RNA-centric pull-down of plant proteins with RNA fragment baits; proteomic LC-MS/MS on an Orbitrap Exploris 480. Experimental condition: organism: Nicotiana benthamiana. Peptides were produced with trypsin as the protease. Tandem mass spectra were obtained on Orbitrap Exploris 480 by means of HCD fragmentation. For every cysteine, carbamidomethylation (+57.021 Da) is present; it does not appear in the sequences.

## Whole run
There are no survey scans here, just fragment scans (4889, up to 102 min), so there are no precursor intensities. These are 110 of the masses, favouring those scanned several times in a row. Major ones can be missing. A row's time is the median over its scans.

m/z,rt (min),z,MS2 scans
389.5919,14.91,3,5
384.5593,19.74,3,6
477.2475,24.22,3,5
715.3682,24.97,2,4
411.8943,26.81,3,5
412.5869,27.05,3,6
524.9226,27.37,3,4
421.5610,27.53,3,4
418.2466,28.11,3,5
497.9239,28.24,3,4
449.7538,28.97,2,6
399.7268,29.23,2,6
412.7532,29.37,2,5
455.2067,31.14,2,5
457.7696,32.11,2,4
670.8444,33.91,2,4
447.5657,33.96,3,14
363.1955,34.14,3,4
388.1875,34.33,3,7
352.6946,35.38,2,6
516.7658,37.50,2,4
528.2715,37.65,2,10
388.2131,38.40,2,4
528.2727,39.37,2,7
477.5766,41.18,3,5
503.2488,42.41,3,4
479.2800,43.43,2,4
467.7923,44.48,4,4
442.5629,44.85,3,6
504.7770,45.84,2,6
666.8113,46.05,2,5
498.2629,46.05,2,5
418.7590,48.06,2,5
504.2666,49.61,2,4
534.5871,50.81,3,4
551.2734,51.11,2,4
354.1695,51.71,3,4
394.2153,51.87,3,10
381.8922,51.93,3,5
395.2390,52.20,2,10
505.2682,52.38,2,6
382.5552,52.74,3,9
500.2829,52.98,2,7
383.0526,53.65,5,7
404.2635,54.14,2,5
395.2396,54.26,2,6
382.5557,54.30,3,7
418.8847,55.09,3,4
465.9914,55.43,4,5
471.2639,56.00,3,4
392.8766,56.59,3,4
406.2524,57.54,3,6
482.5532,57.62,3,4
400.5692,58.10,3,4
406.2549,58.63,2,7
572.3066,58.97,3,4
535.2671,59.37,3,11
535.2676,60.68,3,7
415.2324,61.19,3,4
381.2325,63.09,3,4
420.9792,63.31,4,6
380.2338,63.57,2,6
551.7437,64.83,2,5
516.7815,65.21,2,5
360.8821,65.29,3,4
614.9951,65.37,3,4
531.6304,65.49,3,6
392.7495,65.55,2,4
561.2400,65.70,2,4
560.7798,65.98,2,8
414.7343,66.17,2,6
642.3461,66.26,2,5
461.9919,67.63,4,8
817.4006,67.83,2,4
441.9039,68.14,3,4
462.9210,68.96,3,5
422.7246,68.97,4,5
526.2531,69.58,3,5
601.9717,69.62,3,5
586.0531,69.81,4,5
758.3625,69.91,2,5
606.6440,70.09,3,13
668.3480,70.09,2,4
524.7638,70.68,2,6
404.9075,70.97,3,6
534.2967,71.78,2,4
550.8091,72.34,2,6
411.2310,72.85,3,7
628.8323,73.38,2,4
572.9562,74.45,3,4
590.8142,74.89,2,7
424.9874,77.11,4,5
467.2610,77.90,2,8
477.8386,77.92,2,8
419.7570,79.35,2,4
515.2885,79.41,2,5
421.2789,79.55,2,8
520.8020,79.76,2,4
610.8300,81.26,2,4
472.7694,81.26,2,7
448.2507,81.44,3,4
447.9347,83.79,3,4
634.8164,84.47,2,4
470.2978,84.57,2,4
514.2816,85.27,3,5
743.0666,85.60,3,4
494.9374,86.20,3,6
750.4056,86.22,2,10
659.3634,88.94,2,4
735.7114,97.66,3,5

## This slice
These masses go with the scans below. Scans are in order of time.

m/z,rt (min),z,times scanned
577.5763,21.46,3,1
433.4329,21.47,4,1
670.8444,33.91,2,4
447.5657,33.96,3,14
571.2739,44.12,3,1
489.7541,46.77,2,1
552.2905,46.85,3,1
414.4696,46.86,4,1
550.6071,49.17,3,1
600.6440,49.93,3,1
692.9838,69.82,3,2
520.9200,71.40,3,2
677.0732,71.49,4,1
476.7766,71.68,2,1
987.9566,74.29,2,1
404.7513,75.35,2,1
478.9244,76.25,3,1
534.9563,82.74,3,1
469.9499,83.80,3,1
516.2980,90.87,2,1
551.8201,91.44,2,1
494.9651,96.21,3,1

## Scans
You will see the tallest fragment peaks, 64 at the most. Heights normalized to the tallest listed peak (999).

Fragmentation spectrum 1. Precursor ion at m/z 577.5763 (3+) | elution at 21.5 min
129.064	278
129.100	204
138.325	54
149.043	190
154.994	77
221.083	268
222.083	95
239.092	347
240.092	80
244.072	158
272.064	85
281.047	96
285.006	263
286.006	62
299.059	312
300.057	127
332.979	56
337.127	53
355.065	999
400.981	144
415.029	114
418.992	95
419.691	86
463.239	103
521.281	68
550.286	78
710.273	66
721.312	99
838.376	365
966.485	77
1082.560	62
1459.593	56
Fragment ions: y3 +CRK = 463.239; y6 +PYD = 838.376; y6^2 = 419.691; y12^2 = 721.312; y1-18 = 129.100; b2-18 = 272.064
Suggested sequence: ECSSDDAKPYDCRK
Reliability: 90%
Not ruled out: n/a

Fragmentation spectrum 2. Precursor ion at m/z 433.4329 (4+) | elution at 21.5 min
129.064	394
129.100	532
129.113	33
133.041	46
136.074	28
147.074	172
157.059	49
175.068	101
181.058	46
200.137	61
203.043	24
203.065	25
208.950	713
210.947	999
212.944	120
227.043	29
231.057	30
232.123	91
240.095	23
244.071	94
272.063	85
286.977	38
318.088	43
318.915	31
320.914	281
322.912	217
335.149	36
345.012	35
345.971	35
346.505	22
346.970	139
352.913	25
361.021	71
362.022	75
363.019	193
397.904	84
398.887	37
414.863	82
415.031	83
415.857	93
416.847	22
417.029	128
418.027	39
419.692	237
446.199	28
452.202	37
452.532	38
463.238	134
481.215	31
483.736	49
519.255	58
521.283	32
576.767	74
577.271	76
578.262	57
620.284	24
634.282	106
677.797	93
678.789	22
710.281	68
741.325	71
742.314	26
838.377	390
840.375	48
The same neutral mass as scan 1, at another charge and at about the same time. Shared peaks include that scan's y3, y6 and y6^2.
Fragment ions: y3 +CRK = 463.238; y3^2 = 232.123; y4 +D = 578.262; y5 +Y = 741.325; y6 +P = 838.377; y6^2 = 419.692; y7^2 +K = 483.736; y8^2 +A = 519.255; y8^3 = 346.505; y9^2 +D = 576.767; y10^2 +D = 634.282; y11^2 +S = 677.797; y11^3 = 452.202; y12^3 +S = 481.215; y1-18 = 129.100; b2-18 = 272.063; internal SDD = 318.088; immonium R = 129.113; immonium C(cam) = 133.041; immonium Y = 136.074; y11^3 isotope = 452.532; y9^2 isotope = 577.271
Suggested sequence: ECSSDDAKPYDCRK
Reliability: 99%
Not ruled out: n/a

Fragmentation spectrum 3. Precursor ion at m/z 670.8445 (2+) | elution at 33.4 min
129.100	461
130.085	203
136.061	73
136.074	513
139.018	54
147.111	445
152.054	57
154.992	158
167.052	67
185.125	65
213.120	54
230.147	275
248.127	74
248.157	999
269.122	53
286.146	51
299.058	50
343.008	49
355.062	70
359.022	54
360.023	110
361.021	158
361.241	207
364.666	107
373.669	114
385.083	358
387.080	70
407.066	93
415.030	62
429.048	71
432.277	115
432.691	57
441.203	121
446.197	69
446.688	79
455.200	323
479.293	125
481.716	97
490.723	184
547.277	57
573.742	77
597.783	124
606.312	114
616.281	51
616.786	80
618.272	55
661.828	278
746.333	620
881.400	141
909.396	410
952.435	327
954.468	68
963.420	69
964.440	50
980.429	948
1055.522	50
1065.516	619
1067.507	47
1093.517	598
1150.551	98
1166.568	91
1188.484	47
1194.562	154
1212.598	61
Fragment ions: y1 +K = 147.111; y2 +T = 248.157; y3 +I = 361.241; y4 +A = 432.277; y9 = 954.468; y10 +T = 1055.522; y11^2 +R = 606.312; b2 +ER = 286.146; b6 = 618.272; b7 +Q = 746.333; b7^2 = 373.669; b8 +Y = 909.396; b8^2 = 455.200; b9 +A = 980.429; b9^2 = 490.723; b10 +I = 1093.517; b11 +T = 1194.562; b11^2 = 597.783; y1-18 = 129.100; y1-17 = 130.085; y2-18 = 230.147; b2-17 = 269.122; b7-18^2 = 364.666; b8-18^2 = 446.197; b8-17^2 = 446.688; b9-18^2 = 481.716; a8 = 881.400; a9 = 952.435; a10 = 1065.516; a11 = 1166.568; parent-18^2 = 661.828; internal AI = 185.125; immonium Y = 136.074
Suggested sequence: ERTGSSQYAITK
Reliability: 99%
Not ruled out: n/a

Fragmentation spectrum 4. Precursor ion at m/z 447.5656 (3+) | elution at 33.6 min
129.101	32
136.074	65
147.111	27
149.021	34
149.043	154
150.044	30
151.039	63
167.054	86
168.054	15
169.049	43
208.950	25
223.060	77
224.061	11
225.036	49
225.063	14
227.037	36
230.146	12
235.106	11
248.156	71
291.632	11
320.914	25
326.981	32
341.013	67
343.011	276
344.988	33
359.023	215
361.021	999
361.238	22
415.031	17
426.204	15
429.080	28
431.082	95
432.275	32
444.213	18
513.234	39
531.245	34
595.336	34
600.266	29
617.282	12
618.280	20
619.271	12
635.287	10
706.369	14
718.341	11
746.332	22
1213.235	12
The same neutral mass as scan 3, at another charge and at about the same time. Shared peaks include scan 3's b6, b7, y1, y2, y3 and y4.
Fragment ions: y1 +K = 147.111; y2 +T = 248.156; y3 +I = 361.238; y4 +A = 432.275; y5 +Y = 595.336; b4 = 444.213; b5 +S = 531.245; b6 +S = 618.280; b7 +Q = 746.332; y1-18 = 129.101; y2-18 = 230.146; y6-17 = 706.369; b4-18 = 426.204; b5-18 = 513.234; b6-18 = 600.266; a7 = 718.341; immonium Y = 136.074
Suggested sequence: ERTGSSQYAITK
Reliability: 99%
Not ruled out: n/a

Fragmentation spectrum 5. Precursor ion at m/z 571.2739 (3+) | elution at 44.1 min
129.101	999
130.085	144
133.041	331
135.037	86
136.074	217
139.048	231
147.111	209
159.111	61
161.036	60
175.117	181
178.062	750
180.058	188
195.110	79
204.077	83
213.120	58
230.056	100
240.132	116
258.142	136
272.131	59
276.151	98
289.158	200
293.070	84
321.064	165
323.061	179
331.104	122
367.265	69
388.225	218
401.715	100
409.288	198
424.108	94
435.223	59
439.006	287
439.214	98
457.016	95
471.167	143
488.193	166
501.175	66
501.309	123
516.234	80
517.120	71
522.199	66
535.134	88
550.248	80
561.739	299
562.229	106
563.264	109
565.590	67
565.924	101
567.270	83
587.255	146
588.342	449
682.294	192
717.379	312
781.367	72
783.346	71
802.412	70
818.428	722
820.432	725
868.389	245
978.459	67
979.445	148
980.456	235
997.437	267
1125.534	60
Fragment ions: y1 +K = 147.111; y2 +E = 276.151; y3 +Y = 439.214; y4 +Q = 567.270; y5 +D = 682.294; y6 +V = 781.367; y7 +S = 868.389; y8 +E = 997.437; y9 +K = 1125.534; y9^2 = 563.264; b2 +KE = 258.142; b4 +DD = 488.193; b5 +V = 587.255; b13^2 = 783.346; y1-18 = 129.101; y1-17 = 130.085; y4-17 = 550.248; b2-18 = 240.132; b4-17 = 471.167; parent-17^3 = 565.590; immonium Y = 136.074; parent-17^3 isotope = 565.924
Suggested sequence: KEDDVKESVDQYEK
Reliability: 99%
Not ruled out: n/a

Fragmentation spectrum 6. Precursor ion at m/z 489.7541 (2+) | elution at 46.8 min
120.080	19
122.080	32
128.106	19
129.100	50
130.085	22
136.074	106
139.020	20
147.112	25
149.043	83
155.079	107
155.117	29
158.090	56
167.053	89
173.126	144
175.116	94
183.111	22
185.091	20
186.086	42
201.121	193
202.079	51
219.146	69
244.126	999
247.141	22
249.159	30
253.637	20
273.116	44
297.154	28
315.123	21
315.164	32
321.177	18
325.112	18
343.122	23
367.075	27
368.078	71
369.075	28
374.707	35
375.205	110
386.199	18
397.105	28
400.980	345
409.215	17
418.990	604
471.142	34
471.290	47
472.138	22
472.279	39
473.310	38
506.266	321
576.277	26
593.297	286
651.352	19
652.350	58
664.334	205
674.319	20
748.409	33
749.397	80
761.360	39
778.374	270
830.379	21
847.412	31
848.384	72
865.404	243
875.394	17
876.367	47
Fragment ions: y1 +R = 175.116; y3 +SF = 409.215; y4 +P = 506.266; y4^2 = 253.637; y5 +S = 593.297; y5^2 = 297.154; y6 +A = 664.334; y7 +N = 778.374; y8 +S = 865.404; b2 +LS = 201.121; b3 +N = 315.164; b4 +A = 386.199; y1-17 = 158.090; y5-17 = 576.277; y8-17 = 848.384; b2-18 = 183.111; a2 = 173.126; internal SNA = 273.116; immonium F = 120.080
Suggested sequence: LSNASPSFR
Reliability: 99%
Not ruled out: n/a

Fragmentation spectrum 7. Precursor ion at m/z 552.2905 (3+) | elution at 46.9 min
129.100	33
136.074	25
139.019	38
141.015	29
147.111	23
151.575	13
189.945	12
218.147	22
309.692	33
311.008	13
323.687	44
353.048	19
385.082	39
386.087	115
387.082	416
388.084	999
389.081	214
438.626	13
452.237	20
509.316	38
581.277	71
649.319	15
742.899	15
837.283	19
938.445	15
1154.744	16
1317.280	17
Fragment ions: y1 +K = 147.111; y2 +A = 218.147; y8 = 938.445; b5 = 509.316; b6^2 +H = 323.687; b9^2 +AAD = 452.237; b11^2 +EE = 581.277; y1-18 = 129.100; immonium Y = 136.074
Suggested sequence: IRPAAHAADEEYIAK
Reliability: 90%
Not ruled out: n/a

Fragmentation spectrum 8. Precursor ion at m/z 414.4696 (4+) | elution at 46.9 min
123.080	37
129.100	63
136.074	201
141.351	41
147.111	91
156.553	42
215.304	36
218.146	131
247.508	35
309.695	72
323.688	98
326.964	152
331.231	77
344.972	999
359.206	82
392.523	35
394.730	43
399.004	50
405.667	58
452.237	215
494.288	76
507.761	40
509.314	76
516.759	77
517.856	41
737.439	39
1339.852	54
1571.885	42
Same neutral mass as scan 7, at another charge and at about the same time. Recurring here: scan 7's b5, b6^2, b9^2, y1 and y2.
Fragment ions: y1 +K = 147.111; y2 +A = 218.146; y3 +I = 331.231; y4 +Y = 494.288; b5 = 509.314; b6^2 +H = 323.688; b7^2 +A = 359.206; b8^2 +A = 394.730; b9^2 +D = 452.237; b10^2 +E = 516.759; y1-18 = 129.100; b10-18^2 = 507.761; immonium Y = 136.074
Suggested sequence: IRPAAHAADEEYIAK
Reliability: 99%
Not ruled out: n/a

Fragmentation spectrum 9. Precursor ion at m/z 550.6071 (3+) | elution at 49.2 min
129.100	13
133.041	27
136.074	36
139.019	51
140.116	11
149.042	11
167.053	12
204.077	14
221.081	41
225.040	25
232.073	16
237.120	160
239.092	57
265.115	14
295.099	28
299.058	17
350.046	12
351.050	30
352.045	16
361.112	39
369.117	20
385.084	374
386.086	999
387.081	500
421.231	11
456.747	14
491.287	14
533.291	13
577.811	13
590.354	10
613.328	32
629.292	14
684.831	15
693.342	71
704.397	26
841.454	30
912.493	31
Fragment ions: y4 = 491.287; y5 +V = 590.354; y6 +N = 704.397; y7 +H = 841.454; y7^2 = 421.231; y8 +A = 912.493; y8^2 = 456.747; y10^2 +EI = 577.811; y11^2 +A = 613.328; y12^2 +C = 693.342; b2 +TY = 265.115; y1-18 = 129.100; y12-17^2 = 684.831; a2 = 237.120; immonium C(cam) = 133.041; immonium Y = 136.074
Suggested sequence: TYCAEIAHNVSTRK
Reliability: 99%
Not ruled out: n/a

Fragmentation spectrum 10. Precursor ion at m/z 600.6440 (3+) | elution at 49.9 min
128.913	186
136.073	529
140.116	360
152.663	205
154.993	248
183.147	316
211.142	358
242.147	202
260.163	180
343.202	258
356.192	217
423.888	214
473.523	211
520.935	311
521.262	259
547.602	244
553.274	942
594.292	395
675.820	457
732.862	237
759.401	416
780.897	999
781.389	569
Fragment ions: y3 +PAR = 343.202; y7 = 759.401; y11^2 = 594.292; y12^2 +Y = 675.820; y14^2 +PL = 780.897; b10^2 = 521.262; immonium Y = 136.073
Suggested sequence: AAPPLYGAHYNSSKPAR
Reliability: 90%
Not ruled out: n/a

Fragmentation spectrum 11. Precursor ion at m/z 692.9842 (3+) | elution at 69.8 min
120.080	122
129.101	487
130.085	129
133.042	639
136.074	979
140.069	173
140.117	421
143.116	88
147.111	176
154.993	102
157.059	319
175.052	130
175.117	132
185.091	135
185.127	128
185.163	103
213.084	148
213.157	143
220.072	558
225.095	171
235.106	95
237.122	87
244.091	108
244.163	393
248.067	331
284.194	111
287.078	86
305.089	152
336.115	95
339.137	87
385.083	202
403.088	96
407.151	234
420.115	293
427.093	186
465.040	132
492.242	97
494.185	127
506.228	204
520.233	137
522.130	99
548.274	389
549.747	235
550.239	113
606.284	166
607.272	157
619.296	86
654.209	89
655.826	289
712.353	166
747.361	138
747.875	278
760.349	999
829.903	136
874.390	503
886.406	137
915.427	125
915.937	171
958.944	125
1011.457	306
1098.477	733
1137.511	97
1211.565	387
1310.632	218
Fragment ions: y1 +R = 175.117; y5 = 548.274; y7 +PD = 760.349; y8 +N = 874.390; y9 +H = 1011.457; y9^2 = 506.228; y10 +S = 1098.477; y10^2 = 549.747; y11 +I = 1211.565; y11^2 = 606.284; y12 +V = 1310.632; y12^2 = 655.826; y13^2 +I = 712.353; y14^2 +A = 747.875; y17^2 +GDY = 915.427; y18^2 +S = 958.944; b2 +CS = 248.067; b3 +G = 305.089; b4 +D = 420.115; b6 +YA = 654.209; b3-18 = 287.078; a1 = 133.042; a2 = 220.072; internal PD-28 = 185.091; internal AI = 185.127; internal IV-28 = 185.163; internal PD = 213.084; internal IV = 213.157; internal SH = 225.095; internal YA = 235.106; internal AIV = 284.194; internal GDY = 336.115; internal SHN = 339.137; internal GDYA = 407.151; immonium Y = 136.074; y17^2 isotope = 915.937
Suggested sequence: CSGDYAIVISHNPDNGTTR
Reliability: 99%
Not ruled out: n/a

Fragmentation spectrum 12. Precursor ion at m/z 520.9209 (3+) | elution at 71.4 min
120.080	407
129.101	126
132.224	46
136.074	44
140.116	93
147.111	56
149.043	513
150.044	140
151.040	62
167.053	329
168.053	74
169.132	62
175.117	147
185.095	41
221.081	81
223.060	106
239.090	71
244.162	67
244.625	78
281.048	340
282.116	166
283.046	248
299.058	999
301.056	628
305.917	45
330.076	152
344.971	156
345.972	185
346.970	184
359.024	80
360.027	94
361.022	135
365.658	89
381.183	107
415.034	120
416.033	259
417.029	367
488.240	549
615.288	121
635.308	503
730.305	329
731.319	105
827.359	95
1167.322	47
Fragment ions: y1 +R = 175.117; y4 +PSE = 488.240; y4^2 = 244.625; y5 +F = 635.308; b3 +SGH = 282.116; b4 +V = 381.183; b6 +YA = 615.288; b7 +D = 730.305; b7^2 = 365.658; b8 +P = 827.359; immonium F = 120.080; immonium Y = 136.074
Suggested sequence: SGHVYADPVFPSER
Reliability: 99%
Not ruled out: n/a

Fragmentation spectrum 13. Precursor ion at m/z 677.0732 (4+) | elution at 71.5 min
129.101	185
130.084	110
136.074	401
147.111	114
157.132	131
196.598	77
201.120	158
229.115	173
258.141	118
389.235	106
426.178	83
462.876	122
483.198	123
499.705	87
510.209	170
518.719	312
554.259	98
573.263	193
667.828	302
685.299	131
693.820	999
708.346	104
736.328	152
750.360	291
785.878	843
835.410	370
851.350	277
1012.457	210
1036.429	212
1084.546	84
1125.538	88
Fragment ions: y1 +K = 147.111; y3 +LE = 389.235; y13^2 = 693.820; y13^3 = 462.876; y14^2 +L = 750.360; y15^2 +A = 785.878; y16^2 +V = 835.410; b7 = 573.263; b8 +Y = 736.328; b9 +D = 851.350; b9^2 = 426.178; b10^2 +N = 483.198; b11 +A = 1036.429; b11^2 = 518.719; y1-18 = 129.101; y1-17 = 130.084; y2-18 = 258.141; y13-17^2 = 685.299; b11-17^2 = 510.209; immonium Y = 136.074
Suggested sequence: GRGGSTGYDNAVALPAGGRGDEEELEK
Reliability: 90%
Not ruled out: n/a

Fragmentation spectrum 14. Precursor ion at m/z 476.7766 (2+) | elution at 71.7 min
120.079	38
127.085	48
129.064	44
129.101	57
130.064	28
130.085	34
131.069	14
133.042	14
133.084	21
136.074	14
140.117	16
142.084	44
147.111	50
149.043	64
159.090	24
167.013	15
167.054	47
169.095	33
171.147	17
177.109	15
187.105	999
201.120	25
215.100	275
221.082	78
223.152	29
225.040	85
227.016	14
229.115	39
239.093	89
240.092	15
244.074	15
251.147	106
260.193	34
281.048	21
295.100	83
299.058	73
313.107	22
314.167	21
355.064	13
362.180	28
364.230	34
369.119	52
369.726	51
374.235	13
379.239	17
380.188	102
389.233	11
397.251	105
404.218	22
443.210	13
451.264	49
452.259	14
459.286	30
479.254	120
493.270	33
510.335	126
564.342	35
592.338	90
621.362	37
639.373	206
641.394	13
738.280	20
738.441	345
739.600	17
Fragment ions: y1 +K = 147.111; y2 +L = 260.193; y3 +H = 397.251; y4 +L = 510.335; y5 +E = 639.373; y6 +V = 738.441; y6^2 = 369.726; b2 +DV = 215.100; b3 +V = 314.167; b4 +E = 443.210; y1-18 = 129.101; y1-17 = 130.085; y3-18 = 379.239; y5-18 = 621.362; a2 = 187.105; internal VE-28 = 201.120; internal LH-28 = 223.152; internal VE = 229.115; internal LH = 251.147; internal ELH-18 = 362.180; internal LHL = 364.230; internal ELH = 380.188; internal VELH = 479.254; internal ELHL = 493.270
Suggested sequence: DVVELHLK
Reliability: 99%
Not ruled out: n/a

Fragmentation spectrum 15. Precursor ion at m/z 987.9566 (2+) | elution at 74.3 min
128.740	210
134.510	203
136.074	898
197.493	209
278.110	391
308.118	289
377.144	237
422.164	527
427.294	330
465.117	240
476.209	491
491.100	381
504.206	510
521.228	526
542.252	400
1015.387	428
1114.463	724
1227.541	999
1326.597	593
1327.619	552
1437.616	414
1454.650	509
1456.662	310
Fragment ions: y4 = 542.252; y8 = 1015.387; y9 +V = 1114.463; y10 +I = 1227.541; y11 +V = 1326.597; y12 +Q = 1454.650; b3 +SGY = 308.118; b4 +N = 422.164; b5 +V = 521.228; y12-17 = 1437.616; b5-17 = 504.206; internal YN = 278.110; immonium Y = 136.074
Suggested sequence: SGYNVQVIVDDNEHEEK
Reliability: 90%
Not ruled out: n/a

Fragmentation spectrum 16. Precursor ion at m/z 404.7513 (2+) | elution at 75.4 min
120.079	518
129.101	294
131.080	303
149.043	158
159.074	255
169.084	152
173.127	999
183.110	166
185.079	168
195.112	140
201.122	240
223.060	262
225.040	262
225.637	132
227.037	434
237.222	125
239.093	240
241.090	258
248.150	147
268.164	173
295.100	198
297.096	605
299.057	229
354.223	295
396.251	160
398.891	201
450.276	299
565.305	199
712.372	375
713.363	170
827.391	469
Fragment ions: no assignments
Suggested sequence: none found

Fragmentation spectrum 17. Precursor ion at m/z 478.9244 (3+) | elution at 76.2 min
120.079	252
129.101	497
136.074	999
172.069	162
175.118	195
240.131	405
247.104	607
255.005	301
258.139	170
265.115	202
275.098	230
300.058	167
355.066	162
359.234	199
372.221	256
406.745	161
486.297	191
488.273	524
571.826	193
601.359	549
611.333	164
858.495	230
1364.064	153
Fragment ions: y1 +R = 175.118; y3 +LA = 359.234; y4 +E = 488.273; y5 +I = 601.359; y7 +EK = 858.495; y8^2 +I = 486.297; y10^2 +GN = 571.826; b2-18 = 275.098; a2 = 265.115; internal GN = 172.069; immonium Y = 136.074
Suggested sequence: EYGNIEKIELAR
Reliability: 99%
Not ruled out: n/a

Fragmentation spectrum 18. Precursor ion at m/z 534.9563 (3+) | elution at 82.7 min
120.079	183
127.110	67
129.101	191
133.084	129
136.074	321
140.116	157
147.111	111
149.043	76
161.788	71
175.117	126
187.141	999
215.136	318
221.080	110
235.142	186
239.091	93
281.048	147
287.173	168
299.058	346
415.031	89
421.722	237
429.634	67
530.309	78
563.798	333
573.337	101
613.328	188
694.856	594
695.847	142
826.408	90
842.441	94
Fragment ions: y1 +R = 175.117; y4 +IRE = 573.337; y4^2 = 287.173; y7 +PGD = 842.441; y7^2 = 421.722; y10^2 +GNL = 563.798; y11^2 +V = 613.328; y12^2 +Y = 694.856; b2 +TI = 215.136; a2 = 187.141; immonium Y = 136.074
Suggested sequence: TIYVGNLPGDIRER
Reliability: 45%
Not ruled out: TLYVGNLPGDIRER, probability 45%

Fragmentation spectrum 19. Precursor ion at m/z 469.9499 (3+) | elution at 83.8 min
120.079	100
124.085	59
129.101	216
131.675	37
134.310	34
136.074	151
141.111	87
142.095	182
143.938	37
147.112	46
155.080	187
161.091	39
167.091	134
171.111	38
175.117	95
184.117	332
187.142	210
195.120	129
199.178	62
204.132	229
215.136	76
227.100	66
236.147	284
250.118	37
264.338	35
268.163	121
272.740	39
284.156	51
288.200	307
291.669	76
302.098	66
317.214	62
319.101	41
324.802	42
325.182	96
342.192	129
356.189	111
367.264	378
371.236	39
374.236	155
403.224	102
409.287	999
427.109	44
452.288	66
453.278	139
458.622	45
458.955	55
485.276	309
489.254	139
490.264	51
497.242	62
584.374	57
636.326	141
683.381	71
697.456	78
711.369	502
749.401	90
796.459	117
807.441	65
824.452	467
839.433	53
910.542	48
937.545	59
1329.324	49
Fragment ions: y1 +K = 147.112; y2 +G = 204.132; y3 +L = 317.214; y4 +G = 374.236; y5^2 +P = 236.147; y6 +I = 584.374; y7 +L = 697.456; b2 +TL = 215.136; b3 +R = 371.236; b4 +N = 485.276; b5^2 +P = 291.669; b6 +E = 711.369; b6^2 = 356.189; b7 +L = 824.452; b8 +I = 937.545; y1-18 = 129.101; y9-18^2 = 453.278; a2 = 187.142; a6 = 683.381; a7 = 796.459; internal IPG = 268.163; internal PGLG = 325.182; internal RNPE = 497.242
Suggested sequence: TLRNPELIPGLGK
Reliability: 99%
Not ruled out: n/a

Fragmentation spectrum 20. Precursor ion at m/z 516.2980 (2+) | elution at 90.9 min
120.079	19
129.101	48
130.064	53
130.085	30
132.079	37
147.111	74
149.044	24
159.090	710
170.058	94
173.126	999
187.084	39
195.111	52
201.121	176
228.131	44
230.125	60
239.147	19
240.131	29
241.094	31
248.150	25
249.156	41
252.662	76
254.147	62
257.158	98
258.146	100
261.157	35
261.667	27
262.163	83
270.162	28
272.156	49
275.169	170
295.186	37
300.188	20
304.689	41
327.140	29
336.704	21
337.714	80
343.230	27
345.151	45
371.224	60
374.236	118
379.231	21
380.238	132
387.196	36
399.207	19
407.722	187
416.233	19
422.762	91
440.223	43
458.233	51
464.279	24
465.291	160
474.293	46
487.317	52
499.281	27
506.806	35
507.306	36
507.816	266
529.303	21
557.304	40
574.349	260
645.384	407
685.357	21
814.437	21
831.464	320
Fragment ions: y1 +K = 147.111; y2 +Q = 275.169; y3 +V = 374.236; y4 +L = 487.317; y5 +S = 574.349; y6 +A = 645.384; y7 +W = 831.464; y7^2 = 416.233; b2 +SL = 201.121; b3 +W = 387.196; b4 +A = 458.233; y1-18 = 129.101; y1-17 = 130.085; y2-18 = 257.158; y2-17 = 258.146; y7-17 = 814.437; y7-17^2 = 407.722; b4-18 = 440.223; a2 = 173.126; internal VQ = 228.131; internal ASL-18 = 254.147; internal ASL = 272.156; internal SLV = 300.188; internal WAS-18 = 327.140; internal WAS = 345.151; internal ASLV = 371.224; immonium W = 159.090
Suggested sequence: SLWASLVQK
Reliability: 99%
Not ruled out: n/a

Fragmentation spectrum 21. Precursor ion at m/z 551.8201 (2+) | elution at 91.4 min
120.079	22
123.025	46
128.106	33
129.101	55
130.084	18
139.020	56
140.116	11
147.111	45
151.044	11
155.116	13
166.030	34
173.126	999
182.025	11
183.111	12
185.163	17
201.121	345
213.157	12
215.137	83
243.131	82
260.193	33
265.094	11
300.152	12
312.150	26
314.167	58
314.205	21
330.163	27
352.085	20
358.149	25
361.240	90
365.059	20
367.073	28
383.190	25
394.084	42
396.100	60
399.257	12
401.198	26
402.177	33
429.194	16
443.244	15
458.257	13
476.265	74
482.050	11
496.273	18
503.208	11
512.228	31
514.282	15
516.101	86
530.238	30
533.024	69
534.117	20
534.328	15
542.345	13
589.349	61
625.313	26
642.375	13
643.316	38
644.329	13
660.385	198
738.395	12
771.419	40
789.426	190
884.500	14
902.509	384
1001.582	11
Fragment ions: y1 +K = 147.111; y2 +L = 260.193; y3 +T = 361.240; y4 +D = 476.265; y5 +L = 589.349; y6 +A = 660.385; y7 +E = 789.426; y8 +L = 902.509; y9 +V = 1001.582; b2 +TV = 201.121; b3 +L = 314.205; b4 +E = 443.244; b5 +A = 514.282; y1-18 = 129.101; y1-17 = 130.084; y4-18 = 458.257; y6-18 = 642.375; y7-18 = 771.419; y8-18 = 884.500; b2-18 = 183.111; b5-18 = 496.273; a2 = 173.126; internal VL-28 = 185.163; internal VL = 213.157; internal TL = 215.137; internal LE = 243.131; internal ALD = 300.152; internal LDT-18 = 312.150; internal LEA = 314.167; internal LDT = 330.163; internal ALDT = 401.198; internal EALD = 429.194
Suggested sequence: TVLEALDTLK
Reliability: 99%
Not ruled out: n/a

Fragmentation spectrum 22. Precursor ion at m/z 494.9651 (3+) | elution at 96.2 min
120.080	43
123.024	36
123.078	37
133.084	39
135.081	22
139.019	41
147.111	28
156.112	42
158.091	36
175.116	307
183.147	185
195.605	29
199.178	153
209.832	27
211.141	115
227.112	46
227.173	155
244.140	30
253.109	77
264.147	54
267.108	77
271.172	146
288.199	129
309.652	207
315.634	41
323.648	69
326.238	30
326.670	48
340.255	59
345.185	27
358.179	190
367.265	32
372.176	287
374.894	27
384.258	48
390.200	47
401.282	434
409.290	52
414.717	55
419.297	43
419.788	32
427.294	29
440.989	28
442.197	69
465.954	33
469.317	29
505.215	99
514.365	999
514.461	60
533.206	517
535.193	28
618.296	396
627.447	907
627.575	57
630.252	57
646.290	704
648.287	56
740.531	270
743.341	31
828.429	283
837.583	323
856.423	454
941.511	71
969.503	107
Fragment ions: y1 +R = 175.116; y2 +L = 288.199; y3 +I = 401.282; y4 +I = 514.365; y5 +I = 627.447; y6 +L = 740.531; y7 +P = 837.583; y7^2 = 419.297; b2 +SR = 244.140; b4 +EC = 533.206; b4^2 = 267.108; b5 +L = 646.290; b5^2 = 323.648; b6 +P = 743.341; b6^2 = 372.176; b7 +L = 856.423; b8 +I = 969.503; y1-17 = 158.091; y2-17 = 271.172; y3-17 = 384.258; b2-17 = 227.112; a3 = 345.185; a4 = 505.215; a5 = 618.296; a7 = 828.429; a8 = 941.511; internal LP-28 = 183.147; internal LI-28 = 199.178; internal LP = 211.141; internal LI = 227.173; internal LII = 340.255
Suggested sequence: SRECLPLIIILR
Reliability: 75%
Not ruled out: SRECLPLILIIR, probability 20%

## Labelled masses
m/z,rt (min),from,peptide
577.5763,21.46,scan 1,ECSSDDAKPYDCRK
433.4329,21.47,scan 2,ECSSDDAKPYDCRK
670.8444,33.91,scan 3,ERTGSSQYAITK
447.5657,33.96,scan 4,ERTGSSQYAITK
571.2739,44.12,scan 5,KEDDVKESVDQYEK
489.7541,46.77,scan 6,LSNASPSFR
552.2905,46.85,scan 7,IRPAAHAADEEYIAK
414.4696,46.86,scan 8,IRPAAHAADEEYIAK
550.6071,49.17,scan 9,TYCAEIAHNVSTRK
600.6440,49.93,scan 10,AAPPLYGAHYNSSKPAR
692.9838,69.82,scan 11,CSGDYAIVISHNPDNGTTR
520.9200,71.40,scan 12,SGHVYADPVFPSER
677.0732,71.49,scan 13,GRGGSTGYDNAVALPAGGRGDEEELEK
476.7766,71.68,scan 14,DVVELHLK
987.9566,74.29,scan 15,SGYNVQVIVDDNEHEEK
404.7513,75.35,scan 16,unknown
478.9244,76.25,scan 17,EYGNIEKIELAR
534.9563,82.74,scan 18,TIYVGNLPGDIRER (I or L uncertain)
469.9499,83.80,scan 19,TLRNPELIPGLGK
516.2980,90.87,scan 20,SLWASLVQK
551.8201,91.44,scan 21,TVLEALDTLK
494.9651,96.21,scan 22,SRECLPLIIILR (I or L uncertain)